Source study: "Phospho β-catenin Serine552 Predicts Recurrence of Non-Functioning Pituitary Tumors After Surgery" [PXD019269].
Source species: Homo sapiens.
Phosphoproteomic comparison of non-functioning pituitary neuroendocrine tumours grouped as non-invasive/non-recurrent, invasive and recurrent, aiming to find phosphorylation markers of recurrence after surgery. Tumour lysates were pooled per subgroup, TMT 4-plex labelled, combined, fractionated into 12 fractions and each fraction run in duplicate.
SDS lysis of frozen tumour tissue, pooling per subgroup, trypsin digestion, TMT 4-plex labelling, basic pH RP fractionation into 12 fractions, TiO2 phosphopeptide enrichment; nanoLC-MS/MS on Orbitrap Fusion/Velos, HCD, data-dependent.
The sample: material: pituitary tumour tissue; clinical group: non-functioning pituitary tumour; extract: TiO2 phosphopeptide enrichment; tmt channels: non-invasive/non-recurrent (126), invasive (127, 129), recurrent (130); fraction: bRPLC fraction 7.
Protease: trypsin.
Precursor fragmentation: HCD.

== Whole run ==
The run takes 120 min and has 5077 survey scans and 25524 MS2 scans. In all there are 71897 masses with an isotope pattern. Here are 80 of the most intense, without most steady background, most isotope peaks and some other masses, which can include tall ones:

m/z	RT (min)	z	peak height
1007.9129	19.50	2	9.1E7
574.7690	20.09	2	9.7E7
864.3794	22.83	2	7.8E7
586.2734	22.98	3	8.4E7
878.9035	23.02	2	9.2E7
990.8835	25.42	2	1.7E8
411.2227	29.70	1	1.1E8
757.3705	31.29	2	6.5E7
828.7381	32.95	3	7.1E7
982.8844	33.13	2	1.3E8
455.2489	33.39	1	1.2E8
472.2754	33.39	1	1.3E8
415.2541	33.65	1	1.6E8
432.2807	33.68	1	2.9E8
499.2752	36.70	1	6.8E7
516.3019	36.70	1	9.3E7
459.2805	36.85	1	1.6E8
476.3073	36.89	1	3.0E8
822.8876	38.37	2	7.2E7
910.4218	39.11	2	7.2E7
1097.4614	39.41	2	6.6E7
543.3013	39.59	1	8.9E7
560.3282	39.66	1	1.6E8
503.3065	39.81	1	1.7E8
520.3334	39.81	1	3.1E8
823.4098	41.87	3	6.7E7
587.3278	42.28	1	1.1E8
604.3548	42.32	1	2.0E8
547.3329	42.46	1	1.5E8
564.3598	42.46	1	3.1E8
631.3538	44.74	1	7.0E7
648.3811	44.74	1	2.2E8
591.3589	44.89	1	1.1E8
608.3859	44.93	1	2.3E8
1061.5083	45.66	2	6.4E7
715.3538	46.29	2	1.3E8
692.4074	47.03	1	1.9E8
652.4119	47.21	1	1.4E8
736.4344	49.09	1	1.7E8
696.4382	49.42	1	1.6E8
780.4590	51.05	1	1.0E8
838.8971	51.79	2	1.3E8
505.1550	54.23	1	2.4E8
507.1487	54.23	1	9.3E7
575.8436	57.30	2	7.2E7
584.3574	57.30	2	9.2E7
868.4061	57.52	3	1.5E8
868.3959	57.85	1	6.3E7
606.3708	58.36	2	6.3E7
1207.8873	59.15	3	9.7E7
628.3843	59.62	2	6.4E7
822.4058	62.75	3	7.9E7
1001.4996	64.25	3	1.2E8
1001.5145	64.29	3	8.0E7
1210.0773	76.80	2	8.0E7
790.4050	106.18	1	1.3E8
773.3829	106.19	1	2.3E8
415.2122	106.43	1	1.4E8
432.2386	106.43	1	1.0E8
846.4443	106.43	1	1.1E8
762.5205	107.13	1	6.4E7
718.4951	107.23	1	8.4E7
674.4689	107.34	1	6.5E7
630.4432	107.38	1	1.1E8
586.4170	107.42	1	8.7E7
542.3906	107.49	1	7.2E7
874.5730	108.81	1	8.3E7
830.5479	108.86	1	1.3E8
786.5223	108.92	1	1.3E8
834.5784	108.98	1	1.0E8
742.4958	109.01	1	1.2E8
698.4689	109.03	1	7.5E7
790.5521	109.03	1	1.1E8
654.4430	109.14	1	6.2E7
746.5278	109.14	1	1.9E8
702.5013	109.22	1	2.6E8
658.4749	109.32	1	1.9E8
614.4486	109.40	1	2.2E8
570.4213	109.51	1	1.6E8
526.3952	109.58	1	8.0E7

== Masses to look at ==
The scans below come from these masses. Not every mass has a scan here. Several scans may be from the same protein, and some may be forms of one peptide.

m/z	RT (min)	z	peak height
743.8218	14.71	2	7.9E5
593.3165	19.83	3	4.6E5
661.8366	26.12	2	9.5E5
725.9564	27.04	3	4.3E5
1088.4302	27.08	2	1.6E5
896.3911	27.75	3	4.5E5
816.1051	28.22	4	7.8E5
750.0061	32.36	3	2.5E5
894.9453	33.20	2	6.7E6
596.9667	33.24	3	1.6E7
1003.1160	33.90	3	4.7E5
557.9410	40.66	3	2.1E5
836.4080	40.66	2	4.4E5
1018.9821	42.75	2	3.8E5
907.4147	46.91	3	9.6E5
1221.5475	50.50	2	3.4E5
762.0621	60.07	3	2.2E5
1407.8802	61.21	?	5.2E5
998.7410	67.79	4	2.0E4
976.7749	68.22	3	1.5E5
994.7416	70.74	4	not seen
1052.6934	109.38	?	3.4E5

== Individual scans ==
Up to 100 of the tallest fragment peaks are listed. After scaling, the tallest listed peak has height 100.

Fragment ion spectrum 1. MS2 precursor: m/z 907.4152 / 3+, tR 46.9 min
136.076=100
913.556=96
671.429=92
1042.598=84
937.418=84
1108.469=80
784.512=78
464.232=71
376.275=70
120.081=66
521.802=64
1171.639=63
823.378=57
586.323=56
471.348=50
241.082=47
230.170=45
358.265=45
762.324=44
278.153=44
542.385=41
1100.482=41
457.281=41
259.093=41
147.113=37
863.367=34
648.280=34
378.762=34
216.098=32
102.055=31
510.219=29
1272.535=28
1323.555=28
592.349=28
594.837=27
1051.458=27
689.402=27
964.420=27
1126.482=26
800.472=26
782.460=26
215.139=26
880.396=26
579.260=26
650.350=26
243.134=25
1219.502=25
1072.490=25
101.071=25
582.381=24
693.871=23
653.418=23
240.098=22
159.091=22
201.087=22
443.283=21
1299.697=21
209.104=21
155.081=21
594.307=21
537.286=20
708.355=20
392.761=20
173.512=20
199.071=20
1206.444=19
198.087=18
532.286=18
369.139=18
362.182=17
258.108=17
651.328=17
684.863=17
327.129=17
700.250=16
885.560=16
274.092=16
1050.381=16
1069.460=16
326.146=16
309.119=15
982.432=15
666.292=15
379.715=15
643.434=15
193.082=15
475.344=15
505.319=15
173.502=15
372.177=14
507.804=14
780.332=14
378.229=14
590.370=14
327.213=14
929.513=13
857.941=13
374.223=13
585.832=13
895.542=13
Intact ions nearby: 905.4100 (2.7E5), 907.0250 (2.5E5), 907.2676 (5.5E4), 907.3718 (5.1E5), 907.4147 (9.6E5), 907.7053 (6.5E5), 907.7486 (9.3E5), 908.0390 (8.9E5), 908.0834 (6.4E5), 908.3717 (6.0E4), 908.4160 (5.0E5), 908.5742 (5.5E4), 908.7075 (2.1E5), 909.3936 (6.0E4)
Fragment assignments: -
Ranked matches: no peptide assigned

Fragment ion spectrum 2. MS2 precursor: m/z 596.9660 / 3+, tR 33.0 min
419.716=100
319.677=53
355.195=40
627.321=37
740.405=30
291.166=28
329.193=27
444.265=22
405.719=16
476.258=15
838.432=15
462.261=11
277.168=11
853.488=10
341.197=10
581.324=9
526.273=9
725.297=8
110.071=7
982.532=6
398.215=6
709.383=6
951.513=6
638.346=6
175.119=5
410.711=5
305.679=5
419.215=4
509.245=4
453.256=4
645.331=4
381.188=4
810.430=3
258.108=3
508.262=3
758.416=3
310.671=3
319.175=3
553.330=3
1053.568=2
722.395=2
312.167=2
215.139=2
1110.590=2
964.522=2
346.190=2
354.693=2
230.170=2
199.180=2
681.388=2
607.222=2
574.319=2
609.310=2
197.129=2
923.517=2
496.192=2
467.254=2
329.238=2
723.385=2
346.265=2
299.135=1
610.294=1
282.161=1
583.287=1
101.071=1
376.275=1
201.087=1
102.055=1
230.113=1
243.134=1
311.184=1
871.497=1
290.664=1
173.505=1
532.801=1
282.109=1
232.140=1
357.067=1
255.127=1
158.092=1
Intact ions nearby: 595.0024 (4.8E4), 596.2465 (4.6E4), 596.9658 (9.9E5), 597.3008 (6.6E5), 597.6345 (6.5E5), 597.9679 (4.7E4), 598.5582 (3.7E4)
Fragment assignments: 175.119 is y1 +R, 232.140 is y2 +G, 329.193 is y3 +P, 496.192 is y4 +S[+79.9663], 725.297 is y6 +TQ, 329.238 is b1 +[+229.1629]-V, 444.265 is b2 +D, 581.324 is b3 +H, 291.166 is b3++, 638.346 is b4 +G, 319.677 is b4++, 709.383 is b5 +A, 355.195 is b5++, 838.432 is b6 +E, 419.716 is b6++, 951.513 is b7 +I, 476.258 is b7++, 532.801 is b8++ +I, 158.092 is y1-NH3, 311.184 is y3-H2O, 312.167 is y3-NH3, 398.215 is y4-H3PO4, 526.273 is y5-H3PO4, 607.222 is y5-NH3, 627.321 is y6-H3PO4, 740.405 is y7-H3PO4, 853.488 is y8-H3PO4, 982.532 is y9-H3PO4, 1053.568 is y10-H3PO4, 1110.590 is y11-H3PO4, 282.161 is b3-H2O++, 310.671 is b4-H2O++, 346.190 is b5-H2O++, 410.711 is b6-H2O++, 467.254 is b7-H2O++, 574.319 is b9-H2O++, 553.330 is a3, 681.388 is a5, 810.430 is a6, 923.517 is a7, 197.129 is int. IT-H2O, 201.087 is int. AE, 215.139 is int. IT, 230.113 is int. TQ, 243.134 is int. EI, 258.108 is int. GAE, 101.071 is imm(Q), 102.055 is imm(E), 110.071 is imm(H), 230.170 is cleaved tag
Ranked matches:
#1 [+229.1629]-VDHGAEIITQS[+79.9663]PGR: confident

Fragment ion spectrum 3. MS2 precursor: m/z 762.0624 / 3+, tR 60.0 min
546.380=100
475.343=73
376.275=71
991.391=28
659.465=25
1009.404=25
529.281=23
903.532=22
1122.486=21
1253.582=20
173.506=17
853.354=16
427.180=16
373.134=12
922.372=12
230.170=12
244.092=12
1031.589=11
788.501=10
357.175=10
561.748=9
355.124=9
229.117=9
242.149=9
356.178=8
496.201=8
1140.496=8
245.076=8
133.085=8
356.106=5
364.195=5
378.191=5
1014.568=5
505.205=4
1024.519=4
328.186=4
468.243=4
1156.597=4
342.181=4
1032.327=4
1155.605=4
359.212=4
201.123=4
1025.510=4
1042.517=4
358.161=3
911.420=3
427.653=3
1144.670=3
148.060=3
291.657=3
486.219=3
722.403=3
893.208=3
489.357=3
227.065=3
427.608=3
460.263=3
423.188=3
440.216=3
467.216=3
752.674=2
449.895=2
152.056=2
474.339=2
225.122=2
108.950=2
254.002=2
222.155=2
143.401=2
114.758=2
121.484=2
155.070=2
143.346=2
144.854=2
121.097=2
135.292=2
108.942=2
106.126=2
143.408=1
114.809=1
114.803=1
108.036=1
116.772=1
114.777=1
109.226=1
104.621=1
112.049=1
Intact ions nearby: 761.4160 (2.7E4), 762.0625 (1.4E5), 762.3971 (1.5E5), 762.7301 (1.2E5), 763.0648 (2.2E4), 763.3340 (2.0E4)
Fragment assignments: 376.275 is y1 +K[+229.1629], 475.343 is y2 +V, 546.380 is y3 +A, 659.465 is y4 +I, 788.501 is y5 +E, 903.532 is y6 +D, 1031.589 is y7 +Q, 1144.670 is y8 +I, 359.212 is b1 +[+229.1629]-E, 460.263 is b2 +T, 853.354 is b5 +S[+79.9663]PE, 1140.496 is b8 +SSL, 1253.582 is b9 +I, 1014.568 is y7-NH3, 529.281 is b3-H3PO4, 922.372 is b6-H2O, 1009.404 is b7-H2O, 1042.517 is b8-H3PO4, 1122.486 is b8-H2O, 1155.605 is b9-H3PO4, 201.123 is int. SL, 227.065 is int. DE-H2O, 242.149 is int. IQ, 244.092 is int. QD, 245.076 is int. DE, 355.124 is int. QDE-H2O, 357.175 is int. IQD, 358.161 is int. DEI, 373.134 is int. QDE, 486.219 is int. IQDE, 230.170 is cleaved tag
Ranked matches:
#1 [+229.1629]-ETS[+79.9663]PESSLIQDEIAVK[+229.1629]: confident

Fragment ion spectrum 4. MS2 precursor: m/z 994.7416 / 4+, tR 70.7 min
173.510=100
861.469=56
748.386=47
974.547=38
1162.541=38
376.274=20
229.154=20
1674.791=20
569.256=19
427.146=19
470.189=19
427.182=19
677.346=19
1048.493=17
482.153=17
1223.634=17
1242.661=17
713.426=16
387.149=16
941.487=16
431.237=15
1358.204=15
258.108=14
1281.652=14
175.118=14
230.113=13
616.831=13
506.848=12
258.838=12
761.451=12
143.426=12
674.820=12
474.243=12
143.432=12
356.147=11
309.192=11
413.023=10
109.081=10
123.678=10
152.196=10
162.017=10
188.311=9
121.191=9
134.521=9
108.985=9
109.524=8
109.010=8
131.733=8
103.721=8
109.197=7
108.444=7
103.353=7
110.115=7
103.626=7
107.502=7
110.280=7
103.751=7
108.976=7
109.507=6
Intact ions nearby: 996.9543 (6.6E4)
Fragment assignments: 175.118 is y1 +R, 474.243 is y4 +NNA, 1048.493 is y9, 1162.541 is y11 +GG, 1674.791 is y17, 748.386 is b6, 861.469 is b7 +I, 974.547 is b8 +I, 230.113 is int. ATG, 356.147 is int. PEE, 470.189 is int. PEEN, 569.256 is int. PEENV
Ranked matches:
#1 [+229.1629]-ASATGMIIM[+15.9949]DGVEVPEENVLPGASSLGGPFGC[+57.0215]LNNAR: tentative

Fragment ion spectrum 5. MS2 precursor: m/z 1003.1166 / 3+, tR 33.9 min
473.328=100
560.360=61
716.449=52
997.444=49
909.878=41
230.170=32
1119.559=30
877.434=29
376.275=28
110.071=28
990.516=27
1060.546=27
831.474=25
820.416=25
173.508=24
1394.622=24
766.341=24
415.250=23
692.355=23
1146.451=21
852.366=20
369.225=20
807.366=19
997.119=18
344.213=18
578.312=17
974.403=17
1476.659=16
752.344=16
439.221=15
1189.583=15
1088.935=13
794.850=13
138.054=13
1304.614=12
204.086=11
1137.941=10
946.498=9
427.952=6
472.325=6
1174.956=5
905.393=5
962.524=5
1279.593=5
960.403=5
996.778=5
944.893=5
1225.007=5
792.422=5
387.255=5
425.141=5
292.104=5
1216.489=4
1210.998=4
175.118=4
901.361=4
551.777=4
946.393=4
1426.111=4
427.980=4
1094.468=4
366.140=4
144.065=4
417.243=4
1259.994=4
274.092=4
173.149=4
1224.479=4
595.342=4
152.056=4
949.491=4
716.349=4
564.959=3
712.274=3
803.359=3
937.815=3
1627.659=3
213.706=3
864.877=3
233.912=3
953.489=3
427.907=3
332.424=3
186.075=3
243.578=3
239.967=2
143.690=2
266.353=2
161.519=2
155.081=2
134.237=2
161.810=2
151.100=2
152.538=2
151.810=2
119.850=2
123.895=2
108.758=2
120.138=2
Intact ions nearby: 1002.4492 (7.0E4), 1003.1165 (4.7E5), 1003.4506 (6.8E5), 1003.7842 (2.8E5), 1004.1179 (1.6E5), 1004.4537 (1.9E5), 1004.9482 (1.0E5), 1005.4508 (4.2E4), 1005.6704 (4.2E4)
Fragment assignments: 376.275 is y1 +K[+229.1629], 473.328 is y2 +P, 560.360 is y3 +S, 716.449 is y5 +GV, 831.474 is y6 +D, 946.498 is y7 +D, 1060.546 is y9 +GG, 1189.583 is y10 +E, 1304.614 is y11 +D, 1476.659 is y13 +GD, 807.366 is y14++ +H, 864.877 is y15++ +D, 944.893 is y16++ +C[+57.0215], 1094.468 is y19++ +GLE, 344.213 is b1 +[+229.1629]-N, 415.250 is b2 +A, 578.312 is b3 +Y, 692.355 is b4 +N, 820.416 is b5 +Q, 877.434 is b6 +G, 990.516 is b7 +L, 1119.559 is b8 +E, 1279.593 is b9 +C[+57.0215], 1394.622 is b10 +D, 766.341 is b11++ +H, 794.850 is b12++ +G, 852.366 is b13++ +D, 909.878 is b14++ +D, 974.403 is b15++ +E, 1088.935 is b18++ +GGD, 1146.451 is b19++ +D, 1174.956 is b20++ +G, 901.361 is b14-NH3++, 1137.941 is b19-NH3++, 387.255 is a2, 792.422 is a5, 962.524 is a7, 997.119 is parent-H2O+++, 997.444 is parent-NH3+++, 425.141 is int. DHGD, 110.071 is imm(H), 230.170 is cleaved tag
Ranked matches:
#1 [+229.1629]-NAYNQGLEC[+57.0215]DHGDDEGGDDGVSPK[+229.1629]: confident

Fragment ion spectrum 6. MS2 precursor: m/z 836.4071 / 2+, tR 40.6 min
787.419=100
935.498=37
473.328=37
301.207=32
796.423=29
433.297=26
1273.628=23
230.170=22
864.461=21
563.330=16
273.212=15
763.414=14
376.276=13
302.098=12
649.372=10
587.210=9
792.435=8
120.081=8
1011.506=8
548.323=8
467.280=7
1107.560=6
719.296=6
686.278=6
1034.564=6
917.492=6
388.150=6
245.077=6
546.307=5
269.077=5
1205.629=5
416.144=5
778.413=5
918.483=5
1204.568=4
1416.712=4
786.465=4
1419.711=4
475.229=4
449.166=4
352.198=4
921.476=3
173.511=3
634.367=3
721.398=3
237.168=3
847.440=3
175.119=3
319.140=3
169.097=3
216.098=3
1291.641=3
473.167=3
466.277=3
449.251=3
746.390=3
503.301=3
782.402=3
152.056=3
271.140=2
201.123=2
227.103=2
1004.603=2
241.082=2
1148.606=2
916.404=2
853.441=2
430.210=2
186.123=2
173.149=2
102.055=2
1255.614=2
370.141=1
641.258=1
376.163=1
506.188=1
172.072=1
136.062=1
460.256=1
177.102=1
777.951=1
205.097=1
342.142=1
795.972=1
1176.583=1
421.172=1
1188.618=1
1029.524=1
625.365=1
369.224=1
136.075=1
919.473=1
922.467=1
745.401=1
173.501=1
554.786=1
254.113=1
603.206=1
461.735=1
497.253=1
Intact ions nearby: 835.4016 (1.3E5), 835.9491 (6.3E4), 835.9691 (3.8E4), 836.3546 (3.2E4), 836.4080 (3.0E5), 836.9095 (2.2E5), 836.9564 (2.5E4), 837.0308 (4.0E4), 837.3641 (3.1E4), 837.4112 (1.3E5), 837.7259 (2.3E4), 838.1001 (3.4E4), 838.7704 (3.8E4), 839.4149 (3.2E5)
Fragment assignments: 175.119 is y1 +R, 369.224 is y3 +PP, 466.277 is y4 +P, 563.330 is y5 +P, 634.367 is y6 +A, 721.398 is y7 +S, 792.435 is y8 +A, 921.476 is y9 +E, 1107.560 is y10 +W, 301.207 is b1 +[+229.1629]-A, 352.198 is y3-NH3, 449.251 is y4-NH3, 546.307 is y5-NH3, 1176.583 is y11-H3PO4, 1273.628 is y12-H3PO4, 467.280 is b3-H3PO4, 782.402 is b5-H3PO4, 853.441 is b6-H3PO4, 1011.506 is b8-H3PO4, 273.212 is a1, 787.419 is parent-H3PO4++, 102.055 is imm(E), 230.170 is cleaved tag
Ranked matches:
#1 [+229.1629]-APS[+79.9663]WEASAPPPPR: confident

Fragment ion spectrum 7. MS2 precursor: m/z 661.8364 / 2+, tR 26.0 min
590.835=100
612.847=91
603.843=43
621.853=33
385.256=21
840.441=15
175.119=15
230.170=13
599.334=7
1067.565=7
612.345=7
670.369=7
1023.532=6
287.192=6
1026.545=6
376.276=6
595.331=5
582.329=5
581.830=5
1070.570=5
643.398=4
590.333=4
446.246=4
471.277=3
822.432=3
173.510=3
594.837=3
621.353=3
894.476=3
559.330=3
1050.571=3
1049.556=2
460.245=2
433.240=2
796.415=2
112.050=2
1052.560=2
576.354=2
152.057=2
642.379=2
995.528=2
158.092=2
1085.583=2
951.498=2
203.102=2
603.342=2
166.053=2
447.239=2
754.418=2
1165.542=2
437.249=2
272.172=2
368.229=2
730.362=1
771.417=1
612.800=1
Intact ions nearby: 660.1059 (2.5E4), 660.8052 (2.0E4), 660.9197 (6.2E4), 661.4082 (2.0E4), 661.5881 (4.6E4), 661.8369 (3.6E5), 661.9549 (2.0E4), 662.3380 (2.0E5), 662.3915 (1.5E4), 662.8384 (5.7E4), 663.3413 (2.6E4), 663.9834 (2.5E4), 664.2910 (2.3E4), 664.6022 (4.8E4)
Fragment assignments: 175.119 is y1 +R, 385.256 is y3 +PI, 287.192 is b1 +[+229.1629]-G, 471.277 is b3 +PS, 599.334 is b4 +Q, 670.369 is b5 +A, 771.417 is b6 +T, 158.092 is y1-NH3, 368.229 is y3-NH3, 754.418 is y7-H3PO4, 840.441 is b7-H3PO4, 1050.571 is b9-H3PO4, 642.379 is a5, 612.847 is parent-H3PO4++, 230.170 is cleaved tag
Ranked matches:
#1 [+229.1629]-GPSQATS[+79.9663]PIR: confident

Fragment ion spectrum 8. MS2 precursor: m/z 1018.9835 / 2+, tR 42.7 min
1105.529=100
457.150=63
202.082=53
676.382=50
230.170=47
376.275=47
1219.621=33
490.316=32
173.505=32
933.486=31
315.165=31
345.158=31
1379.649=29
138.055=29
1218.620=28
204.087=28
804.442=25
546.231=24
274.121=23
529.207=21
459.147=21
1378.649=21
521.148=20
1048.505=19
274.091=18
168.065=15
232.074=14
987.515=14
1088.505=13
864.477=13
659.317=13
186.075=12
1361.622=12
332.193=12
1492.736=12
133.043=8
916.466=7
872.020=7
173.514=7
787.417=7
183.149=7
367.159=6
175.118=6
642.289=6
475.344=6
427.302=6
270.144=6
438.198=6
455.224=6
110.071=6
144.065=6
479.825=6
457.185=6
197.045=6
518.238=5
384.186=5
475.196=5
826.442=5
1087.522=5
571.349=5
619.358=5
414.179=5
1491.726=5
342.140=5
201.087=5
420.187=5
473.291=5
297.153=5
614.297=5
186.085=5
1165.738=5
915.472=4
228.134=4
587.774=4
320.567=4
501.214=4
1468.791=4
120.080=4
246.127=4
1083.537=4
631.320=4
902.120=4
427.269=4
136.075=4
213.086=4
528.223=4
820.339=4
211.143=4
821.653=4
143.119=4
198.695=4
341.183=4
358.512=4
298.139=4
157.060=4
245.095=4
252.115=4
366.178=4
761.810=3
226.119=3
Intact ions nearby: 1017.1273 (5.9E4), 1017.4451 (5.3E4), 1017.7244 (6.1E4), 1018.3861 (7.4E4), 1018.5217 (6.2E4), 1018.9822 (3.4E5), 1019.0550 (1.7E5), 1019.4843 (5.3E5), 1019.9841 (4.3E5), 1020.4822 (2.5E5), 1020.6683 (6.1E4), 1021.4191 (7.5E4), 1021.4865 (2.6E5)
Fragment assignments: 376.275 is y1 +K[+229.1629], 490.316 is y2 +N, 619.358 is y3 +E, 676.382 is y4 +G, 804.442 is y5 +Q, 933.486 is y6 +E, 1048.505 is y7 +D, 1105.529 is y8 +G, 1218.620 is y9 +I, 1378.649 is y10 +C[+57.0215], 1491.726 is y11 +L, 202.082 is b2 +SN, 315.165 is b3 +L, 475.196 is b4 +C[+57.0215], 546.231 is b5 +A, 659.317 is b6 +L, 473.291 is y2-NH3, 787.417 is y5-NH3, 915.472 is y6-H2O, 916.466 is y6-NH3, 1087.522 is y8-H2O, 1088.505 is y8-NH3, 1361.622 is y10-NH3, 297.153 is b3-H2O, 298.139 is b3-NH3, 457.185 is b4-H2O, 528.223 is b5-H2O, 529.207 is b5-NH3, 642.289 is b6-NH3, 518.238 is a5, 631.320 is a6, 186.085 is int. QG, 228.134 is int. NL, 232.074 is int. C[+57.0215]A, 246.127 is int. LC[+57.0215]-CO, 274.121 is int. LC[+57.0215], 345.158 is int. LC[+57.0215]A, 133.043 is imm(C(cam)), 230.170 is cleaved tag, 1219.621 is y9 iso1, 1379.649 is y10 iso1
Ranked matches:
#1 SNLC[+57.0215]ALC[+57.0215]IGDEQGENK[+229.1629]: confident

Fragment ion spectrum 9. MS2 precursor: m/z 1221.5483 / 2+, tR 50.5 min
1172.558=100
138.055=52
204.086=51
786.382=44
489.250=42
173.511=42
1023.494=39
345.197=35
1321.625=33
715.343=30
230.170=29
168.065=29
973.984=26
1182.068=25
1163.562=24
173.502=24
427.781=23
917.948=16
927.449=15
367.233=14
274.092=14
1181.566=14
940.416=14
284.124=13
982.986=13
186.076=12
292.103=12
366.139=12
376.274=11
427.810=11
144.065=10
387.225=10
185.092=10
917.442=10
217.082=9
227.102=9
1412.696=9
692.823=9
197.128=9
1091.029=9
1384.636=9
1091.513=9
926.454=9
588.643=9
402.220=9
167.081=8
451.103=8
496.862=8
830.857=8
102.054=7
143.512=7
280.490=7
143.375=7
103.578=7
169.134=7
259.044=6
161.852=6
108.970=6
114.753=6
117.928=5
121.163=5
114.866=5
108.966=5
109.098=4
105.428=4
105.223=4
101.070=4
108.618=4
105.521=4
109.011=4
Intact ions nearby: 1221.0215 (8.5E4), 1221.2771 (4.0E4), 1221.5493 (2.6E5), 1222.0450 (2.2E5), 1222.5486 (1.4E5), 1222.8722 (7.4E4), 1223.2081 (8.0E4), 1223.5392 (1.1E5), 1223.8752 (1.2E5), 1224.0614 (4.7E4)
Fragment assignments: 345.197 is b1 +[+229.1629]-D, 402.220 is b2 +G, 489.250 is b3 +S, 715.343 is b5 +PE, 786.382 is b6 +A, 926.454 is b16++, 982.986 is b17++ +L, 1091.029 is b19++ +SE, 1023.494 is b9-H2O, 917.442 is b16-H2O++, 917.948 is b16-NH3++, 973.984 is b17-H2O++, 1172.558 is parent-H3PO4++, 102.054 is imm(E), 230.170 is cleaved tag
Ranked matches:
#1 [+229.1629]-DGSPEAPASPEREEVALSEY[+79.9663]: tentative
#2 [+229.1629]-DGSPEAPAS[+79.9663]PEREEVALSEY: doubtful
The peaks do not settle the modification site.

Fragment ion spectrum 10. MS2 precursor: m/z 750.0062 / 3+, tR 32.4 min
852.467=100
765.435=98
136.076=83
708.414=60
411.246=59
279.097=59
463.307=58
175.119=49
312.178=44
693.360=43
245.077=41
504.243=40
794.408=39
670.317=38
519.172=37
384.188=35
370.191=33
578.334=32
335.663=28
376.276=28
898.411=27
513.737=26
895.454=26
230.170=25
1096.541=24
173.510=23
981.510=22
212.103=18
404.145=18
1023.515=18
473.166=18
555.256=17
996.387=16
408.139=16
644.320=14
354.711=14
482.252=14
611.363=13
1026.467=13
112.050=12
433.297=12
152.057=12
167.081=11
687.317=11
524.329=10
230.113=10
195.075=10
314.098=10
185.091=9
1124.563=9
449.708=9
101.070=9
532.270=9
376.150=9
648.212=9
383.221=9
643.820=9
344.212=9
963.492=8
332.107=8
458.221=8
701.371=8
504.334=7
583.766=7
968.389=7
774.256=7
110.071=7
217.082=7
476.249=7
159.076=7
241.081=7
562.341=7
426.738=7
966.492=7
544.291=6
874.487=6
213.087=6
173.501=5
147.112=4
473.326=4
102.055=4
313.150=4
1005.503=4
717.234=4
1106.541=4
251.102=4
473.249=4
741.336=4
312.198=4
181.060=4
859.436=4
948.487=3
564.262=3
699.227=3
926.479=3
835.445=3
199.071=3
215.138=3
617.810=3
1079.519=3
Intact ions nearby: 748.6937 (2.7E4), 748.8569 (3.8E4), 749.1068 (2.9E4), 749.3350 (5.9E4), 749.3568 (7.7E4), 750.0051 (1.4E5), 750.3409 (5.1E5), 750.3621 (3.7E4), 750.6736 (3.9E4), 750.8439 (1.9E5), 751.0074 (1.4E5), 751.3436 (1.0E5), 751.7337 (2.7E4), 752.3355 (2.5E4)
Fragment assignments: 376.276 is y1 +K[+229.1629], 463.307 is y2 +S, 578.334 is y3 +D, 693.360 is y4 +D, 794.408 is y5 +T, 895.454 is y6 +T, 966.492 is y7 +A, 1023.515 is y8 +G, 1124.563 is y9 +T, 344.212 is b1 +[+229.1629]-N, 504.243 is b2 +C[+57.0215], 996.387 is b6, 948.487 is y7-H2O, 1005.503 is y8-H2O, 1106.541 is y9-H2O, 617.810 is y10-H2O++, 670.317 is b4-H3PO4, 898.411 is b6-H3PO4, 1026.467 is b7-H3PO4, 476.249 is a2, 968.389 is a6, 212.103 is int. TGA-H2O, 230.113 is int. TGA, 314.098 is int. TDD-H2O, 332.107 is int. TDD, 101.070 is imm(Q), 230.170 is cleaved tag
Ranked matches:
#1 [+229.1629]-NC[+57.0215]PS[+79.9663]PMQTGATTDDSK[+229.1629]: confident

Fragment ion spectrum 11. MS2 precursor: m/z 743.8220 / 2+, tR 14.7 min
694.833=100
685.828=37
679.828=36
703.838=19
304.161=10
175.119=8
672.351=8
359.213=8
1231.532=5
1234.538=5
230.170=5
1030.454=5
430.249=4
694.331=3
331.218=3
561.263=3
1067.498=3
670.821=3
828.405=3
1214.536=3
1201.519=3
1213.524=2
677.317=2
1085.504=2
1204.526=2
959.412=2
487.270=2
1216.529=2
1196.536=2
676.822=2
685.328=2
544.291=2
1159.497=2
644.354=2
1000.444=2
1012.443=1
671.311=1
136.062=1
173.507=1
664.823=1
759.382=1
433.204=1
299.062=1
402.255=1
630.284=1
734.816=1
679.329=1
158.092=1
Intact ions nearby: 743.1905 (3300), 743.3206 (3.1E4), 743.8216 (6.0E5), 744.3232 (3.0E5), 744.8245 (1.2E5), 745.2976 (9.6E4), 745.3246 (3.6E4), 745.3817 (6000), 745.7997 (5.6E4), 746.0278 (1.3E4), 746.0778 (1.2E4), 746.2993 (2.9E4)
Fragment assignments: 175.119 is y1 +R, 304.161 is y2 +E, 433.204 is y3 +E, 561.263 is y4 +Q, 359.213 is b1 +[+229.1629]-E, 430.249 is b2 +A, 487.270 is b3 +G, 544.291 is b4 +G, 672.351 is b5 +Q, 759.382 is b6 +S, 158.092 is y1-NH3, 630.284 is y5-H3PO4, 959.412 is y9-H3PO4, 1030.454 is y10-H3PO4, 828.405 is b7-H3PO4, 1085.504 is b9-H3PO4, 331.218 is a1, 402.255 is a2, 644.354 is a5, 694.833 is parent-H3PO4++, 734.816 is parent-H2O++, 230.170 is cleaved tag
Ranked matches:
#1 [+229.1629]-EAGGQSS[+79.9663]QEER: confident

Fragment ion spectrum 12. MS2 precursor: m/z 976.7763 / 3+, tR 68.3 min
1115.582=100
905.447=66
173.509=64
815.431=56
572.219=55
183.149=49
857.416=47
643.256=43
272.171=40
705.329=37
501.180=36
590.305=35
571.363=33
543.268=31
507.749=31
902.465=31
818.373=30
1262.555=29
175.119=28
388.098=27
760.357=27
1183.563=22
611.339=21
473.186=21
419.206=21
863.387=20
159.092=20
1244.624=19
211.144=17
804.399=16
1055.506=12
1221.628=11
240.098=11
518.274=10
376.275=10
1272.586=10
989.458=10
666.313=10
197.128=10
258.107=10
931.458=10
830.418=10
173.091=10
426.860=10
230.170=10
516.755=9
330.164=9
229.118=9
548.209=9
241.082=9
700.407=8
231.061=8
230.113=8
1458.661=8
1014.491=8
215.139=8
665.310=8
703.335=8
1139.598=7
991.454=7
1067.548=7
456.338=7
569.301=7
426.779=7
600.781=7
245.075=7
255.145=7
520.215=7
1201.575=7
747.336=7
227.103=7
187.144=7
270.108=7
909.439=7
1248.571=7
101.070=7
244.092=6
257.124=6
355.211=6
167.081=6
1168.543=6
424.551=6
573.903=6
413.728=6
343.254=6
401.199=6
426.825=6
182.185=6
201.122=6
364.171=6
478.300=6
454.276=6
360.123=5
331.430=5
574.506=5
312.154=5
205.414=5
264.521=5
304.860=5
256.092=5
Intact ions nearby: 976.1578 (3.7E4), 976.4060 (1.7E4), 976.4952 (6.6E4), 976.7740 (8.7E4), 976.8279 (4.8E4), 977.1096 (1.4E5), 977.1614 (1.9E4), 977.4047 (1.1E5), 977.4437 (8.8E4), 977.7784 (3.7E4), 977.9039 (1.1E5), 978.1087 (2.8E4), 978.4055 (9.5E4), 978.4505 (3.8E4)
Fragment assignments: 175.119 is y1 +R, 590.305 is y4 +QTW, 705.329 is y5 +D, 804.399 is y6 +V, 905.447 is y7 +T, 1115.582 is y9 +PI, 1244.624 is y10 +E, 343.254 is b1 +[+229.1629]-I, 456.338 is b2 +L, 571.363 is b3 +D, 700.407 is b4 +E, 815.431 is b5 +D, 902.465 is b6 +S, 1272.586 is b9-H3PO4, 1458.661 is b11-H3PO4, 473.186 is int. LDED, 101.070 is imm(Q), 159.092 is imm(W), 230.170 is cleaved tag
Ranked matches:
#1 [+229.1629]-ILDEDSWS[+79.9663]DGEQEPITVDQTWR: fairly confident

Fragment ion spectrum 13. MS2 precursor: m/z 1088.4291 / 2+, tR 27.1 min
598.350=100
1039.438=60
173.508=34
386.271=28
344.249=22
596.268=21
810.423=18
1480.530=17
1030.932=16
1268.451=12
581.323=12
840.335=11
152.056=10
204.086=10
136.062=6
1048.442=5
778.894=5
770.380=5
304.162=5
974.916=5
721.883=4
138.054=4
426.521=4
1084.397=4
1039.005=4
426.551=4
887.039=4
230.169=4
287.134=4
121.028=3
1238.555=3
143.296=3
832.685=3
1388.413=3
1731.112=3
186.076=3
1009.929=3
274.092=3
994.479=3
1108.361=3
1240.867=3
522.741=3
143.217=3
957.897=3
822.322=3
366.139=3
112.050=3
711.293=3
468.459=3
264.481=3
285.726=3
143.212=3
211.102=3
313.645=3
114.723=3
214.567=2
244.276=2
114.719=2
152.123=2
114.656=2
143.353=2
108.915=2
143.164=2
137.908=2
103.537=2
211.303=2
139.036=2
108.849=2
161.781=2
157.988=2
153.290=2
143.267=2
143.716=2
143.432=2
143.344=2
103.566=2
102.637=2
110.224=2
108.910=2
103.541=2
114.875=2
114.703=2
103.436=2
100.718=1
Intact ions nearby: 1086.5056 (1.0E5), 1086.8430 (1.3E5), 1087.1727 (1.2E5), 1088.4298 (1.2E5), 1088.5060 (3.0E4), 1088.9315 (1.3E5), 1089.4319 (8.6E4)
Fragment assignments: 304.162 is y2 +RE, 596.268 is y4 +YE, 711.293 is y5 +D, 840.335 is y6 +E, 1084.397 is y8 +ED, 386.271 is b1 +[+229.1629]-R, 598.350 is b3 +PD, 810.423 is b5 +PD, 287.134 is y2-NH3, 822.322 is y6-H2O, 1268.451 is y10-H3PO4, 1480.530 is y12-H3PO4, 581.323 is b3-NH3, 994.479 is b7-H3PO4, 1238.555 is b9-H3PO4, 1039.438 is parent-H3PO4++, 230.169 is cleaved tag
Ranked matches:
#1 [+229.1629]-RPDPDS[+79.9663]DEDEDYERE: confident

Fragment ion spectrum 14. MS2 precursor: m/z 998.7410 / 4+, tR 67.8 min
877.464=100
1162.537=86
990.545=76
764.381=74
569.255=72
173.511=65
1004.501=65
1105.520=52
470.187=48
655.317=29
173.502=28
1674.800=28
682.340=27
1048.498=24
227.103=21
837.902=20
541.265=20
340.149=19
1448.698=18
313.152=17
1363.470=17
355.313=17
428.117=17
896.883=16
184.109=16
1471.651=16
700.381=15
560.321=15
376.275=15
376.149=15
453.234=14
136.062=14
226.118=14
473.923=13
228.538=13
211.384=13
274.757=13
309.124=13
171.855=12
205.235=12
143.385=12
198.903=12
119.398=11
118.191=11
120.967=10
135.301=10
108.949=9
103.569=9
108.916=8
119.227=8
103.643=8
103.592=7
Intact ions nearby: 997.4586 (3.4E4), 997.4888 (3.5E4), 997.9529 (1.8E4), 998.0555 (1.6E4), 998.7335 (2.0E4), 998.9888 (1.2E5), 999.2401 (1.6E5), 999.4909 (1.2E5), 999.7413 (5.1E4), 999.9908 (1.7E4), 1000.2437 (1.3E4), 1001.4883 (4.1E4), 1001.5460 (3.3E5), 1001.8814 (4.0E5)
Fragment assignments: 1048.498 is y9, 1105.520 is y10 +G, 1162.537 is y11 +G, 1674.800 is y17, 837.902 is y17++, 560.321 is b4, 764.381 is b6 +GM[+15.9949], 877.464 is b7 +I, 990.545 is b8 +I, 700.381 is b6-CH4SO, 226.118 is int. PGA, 313.152 is int. PGAS, 470.187 is int. PEEN, 569.255 is int. PEENV, 682.340 is int. PEENVL
Ranked matches:
#1 [+229.1629]-ASATGM[+15.9949]IIM[+15.9949]DGVEVPEENVLPGASSLGGPFGC[+57.0215]LNNAR: tentative

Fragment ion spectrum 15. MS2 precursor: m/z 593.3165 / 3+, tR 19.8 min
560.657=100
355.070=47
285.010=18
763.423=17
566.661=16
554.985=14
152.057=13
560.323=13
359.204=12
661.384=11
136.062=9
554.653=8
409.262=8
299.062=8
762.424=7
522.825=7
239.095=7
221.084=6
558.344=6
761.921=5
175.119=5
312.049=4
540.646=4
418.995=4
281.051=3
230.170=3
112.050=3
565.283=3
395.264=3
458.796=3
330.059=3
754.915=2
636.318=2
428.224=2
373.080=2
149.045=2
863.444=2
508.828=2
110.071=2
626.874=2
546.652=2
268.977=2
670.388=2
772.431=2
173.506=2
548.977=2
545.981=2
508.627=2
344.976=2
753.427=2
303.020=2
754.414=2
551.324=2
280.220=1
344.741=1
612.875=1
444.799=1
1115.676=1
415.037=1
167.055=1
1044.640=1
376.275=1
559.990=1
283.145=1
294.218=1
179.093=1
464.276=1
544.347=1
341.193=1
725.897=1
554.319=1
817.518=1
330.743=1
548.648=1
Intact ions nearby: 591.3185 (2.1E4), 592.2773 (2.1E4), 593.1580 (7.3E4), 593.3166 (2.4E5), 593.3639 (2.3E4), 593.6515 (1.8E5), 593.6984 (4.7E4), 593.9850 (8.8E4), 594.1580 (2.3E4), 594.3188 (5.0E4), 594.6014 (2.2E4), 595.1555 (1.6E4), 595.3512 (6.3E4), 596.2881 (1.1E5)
Fragment assignments: 175.119 is y1 +R, 359.204 is y3 +PS, 294.218 is b1++ +[+229.1629]-K[+229.1629], 344.741 is b2++ +T, 817.518 is b3 +E, 409.262 is b3++, 458.796 is b4++ +V, 1044.640 is b5 +Q, 522.825 is b5++, 1115.676 is b6 +A, 558.344 is b6++, 626.874 is b7++ +H, 341.193 is y3-H2O, 428.224 is y4-H3PO4, 565.283 is y5-H3PO4, 283.145 is y5-H3PO4++, 636.318 is y6-H3PO4, 863.444 is y8-H3PO4, 661.384 is b8-H3PO4++, 753.427 is b10-H3PO4++, 560.657 is parent-H3PO4+++, 110.071 is imm(H), 230.170 is cleaved tag
Ranked matches:
#1 [+229.1629]-K[+229.1629]TEVQAHS[+79.9663]PSR: confident

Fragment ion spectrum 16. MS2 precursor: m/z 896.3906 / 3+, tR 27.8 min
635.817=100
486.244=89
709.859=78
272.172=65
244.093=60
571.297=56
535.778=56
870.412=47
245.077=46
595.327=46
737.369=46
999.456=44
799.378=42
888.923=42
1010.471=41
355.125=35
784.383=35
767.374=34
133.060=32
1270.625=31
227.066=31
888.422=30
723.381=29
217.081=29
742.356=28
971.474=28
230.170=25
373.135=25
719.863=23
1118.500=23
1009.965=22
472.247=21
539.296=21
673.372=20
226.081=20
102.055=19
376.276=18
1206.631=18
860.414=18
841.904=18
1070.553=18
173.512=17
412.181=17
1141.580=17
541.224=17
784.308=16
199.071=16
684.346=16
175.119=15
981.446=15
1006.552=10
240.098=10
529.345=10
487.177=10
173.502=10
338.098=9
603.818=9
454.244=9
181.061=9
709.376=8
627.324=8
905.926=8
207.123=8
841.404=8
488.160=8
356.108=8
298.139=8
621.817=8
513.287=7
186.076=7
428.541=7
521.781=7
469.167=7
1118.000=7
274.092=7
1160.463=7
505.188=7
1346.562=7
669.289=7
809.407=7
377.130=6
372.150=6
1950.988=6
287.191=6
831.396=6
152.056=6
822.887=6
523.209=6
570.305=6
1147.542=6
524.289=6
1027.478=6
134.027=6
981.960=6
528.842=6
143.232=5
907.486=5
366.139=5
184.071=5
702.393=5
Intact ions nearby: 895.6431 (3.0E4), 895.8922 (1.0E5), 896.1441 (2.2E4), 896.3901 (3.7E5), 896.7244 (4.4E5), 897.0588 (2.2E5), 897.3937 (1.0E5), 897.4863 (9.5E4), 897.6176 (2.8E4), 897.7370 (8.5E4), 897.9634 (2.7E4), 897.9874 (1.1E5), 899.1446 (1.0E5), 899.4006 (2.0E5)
Fragment assignments: 133.060 is y1 +N, 377.130 is y3 +DE, 505.188 is y4 +Q, 737.369 is b5, 971.474 is b7 +PH, 486.244 is b7++, 1070.553 is b8 +V, 535.778 is b8++, 1141.580 is b9 +A, 571.297 is b9++, 1270.625 is b10 +E, 635.817 is b10++, 684.346 is b11++ +P, 719.863 is b12++ +A, 784.383 is b13++ +E, 841.404 is b14++ +N, 905.926 is b15++ +E, 1027.478 is b17++ +QD, 244.093 is y2-H2O, 245.077 is y2-NH3, 487.177 is y4-H2O, 488.160 is y4-NH3, 673.372 is b5-CH4SO, 907.486 is b7-CH4SO, 1006.552 is b8-CH4SO, 1206.631 is b10-CH4SO, 709.376 is a5, 298.139 is int. AEP, 355.125 is int. ENE-H2O, 372.150 is int. NEQ, 373.135 is int. ENE, 412.181 is int. PAEN, 541.224 is int. PAENE, 102.055 is imm(E), 230.170 is cleaved tag
Ranked matches:
#1 [+229.1629]-TAM[+15.9949]STPHVAEPAENEQDEQDEN: confident

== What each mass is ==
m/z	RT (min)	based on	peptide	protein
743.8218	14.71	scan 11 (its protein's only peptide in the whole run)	[+229.1629]-EAGGQSS[+79.9663]QEER	USP35 (rests on one peptide)
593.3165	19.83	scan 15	[+229.1629]-K[+229.1629]TEVQAHS[+79.9663]PSR	MAP2
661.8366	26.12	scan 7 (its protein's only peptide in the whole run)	[+229.1629]-GPSQATS[+79.9663]PIR	MICAL3 (rests on one peptide)
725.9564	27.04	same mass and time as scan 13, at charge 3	[+229.1629]-RPDPDS[+79.9663]DEDEDYERE	RBM17
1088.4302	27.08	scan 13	[+229.1629]-RPDPDS[+79.9663]DEDEDYERE	RBM17
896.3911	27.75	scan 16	[+229.1629]-TAM[+15.9949]STPHVAEPAENEQDEQDEN	MSN
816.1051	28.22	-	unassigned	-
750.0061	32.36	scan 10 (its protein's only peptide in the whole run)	[+229.1629]-NC[+57.0215]PS[+79.9663]PMQTGATTDDSK[+229.1629]	ELAVL4 (rests on one peptide)
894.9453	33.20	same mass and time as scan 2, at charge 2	[+229.1629]-VDHGAEIITQS[+79.9663]PGR	MAP2
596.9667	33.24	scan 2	[+229.1629]-VDHGAEIITQS[+79.9663]PGR	MAP2
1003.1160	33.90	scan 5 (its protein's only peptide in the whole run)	[+229.1629]-NAYNQGLEC[+57.0215]DHGDDEGGDDGVSPK[+229.1629]	ITPR2 (rests on one peptide)
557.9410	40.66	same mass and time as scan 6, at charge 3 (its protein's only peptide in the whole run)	[+229.1629]-APS[+79.9663]WEASAPPPPR	GPRIN1 (rests on one peptide)
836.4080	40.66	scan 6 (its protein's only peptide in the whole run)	[+229.1629]-APS[+79.9663]WEASAPPPPR	GPRIN1 (rests on one peptide)
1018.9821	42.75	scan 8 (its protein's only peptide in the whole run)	SNLC[+57.0215]ALC[+57.0215]IGDEQGENK[+229.1629]	LTF (rests on one peptide)
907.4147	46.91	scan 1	unassigned	-
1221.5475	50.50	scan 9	[+229.1629]-DGSPEAPASPEREEVALSEY[+79.9663] (site uncertain)	MAP2
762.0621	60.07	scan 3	[+229.1629]-ETS[+79.9663]PESSLIQDEIAVK[+229.1629]	MAP2
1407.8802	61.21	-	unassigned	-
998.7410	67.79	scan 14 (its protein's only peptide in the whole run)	[+229.1629]-ASATGM[+15.9949]IIM[+15.9949]DGVEVPEENVLPGASSLGGPFGC[+57.0215]LNNAR (uncertain)	GCDH, if the peptide is right (rests on one peptide)
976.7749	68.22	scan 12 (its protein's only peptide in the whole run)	[+229.1629]-ILDEDSWS[+79.9663]DGEQEPITVDQTWR	KANSL2 (rests on one peptide)
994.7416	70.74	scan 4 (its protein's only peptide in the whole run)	[+229.1629]-ASATGMIIM[+15.9949]DGVEVPEENVLPGASSLGGPFGC[+57.0215]LNNAR (uncertain)	GCDH, if the peptide is right (rests on one peptide)
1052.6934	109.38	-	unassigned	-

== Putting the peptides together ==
- Scans 2, 3, 9 and 15: 4 peptides of Microtubule-associated protein 2 (MAP2, P11137). These scans cover residues 1153-1168, 1345-1364, 1473-1483 and 1772-1785 of its 1827 residues.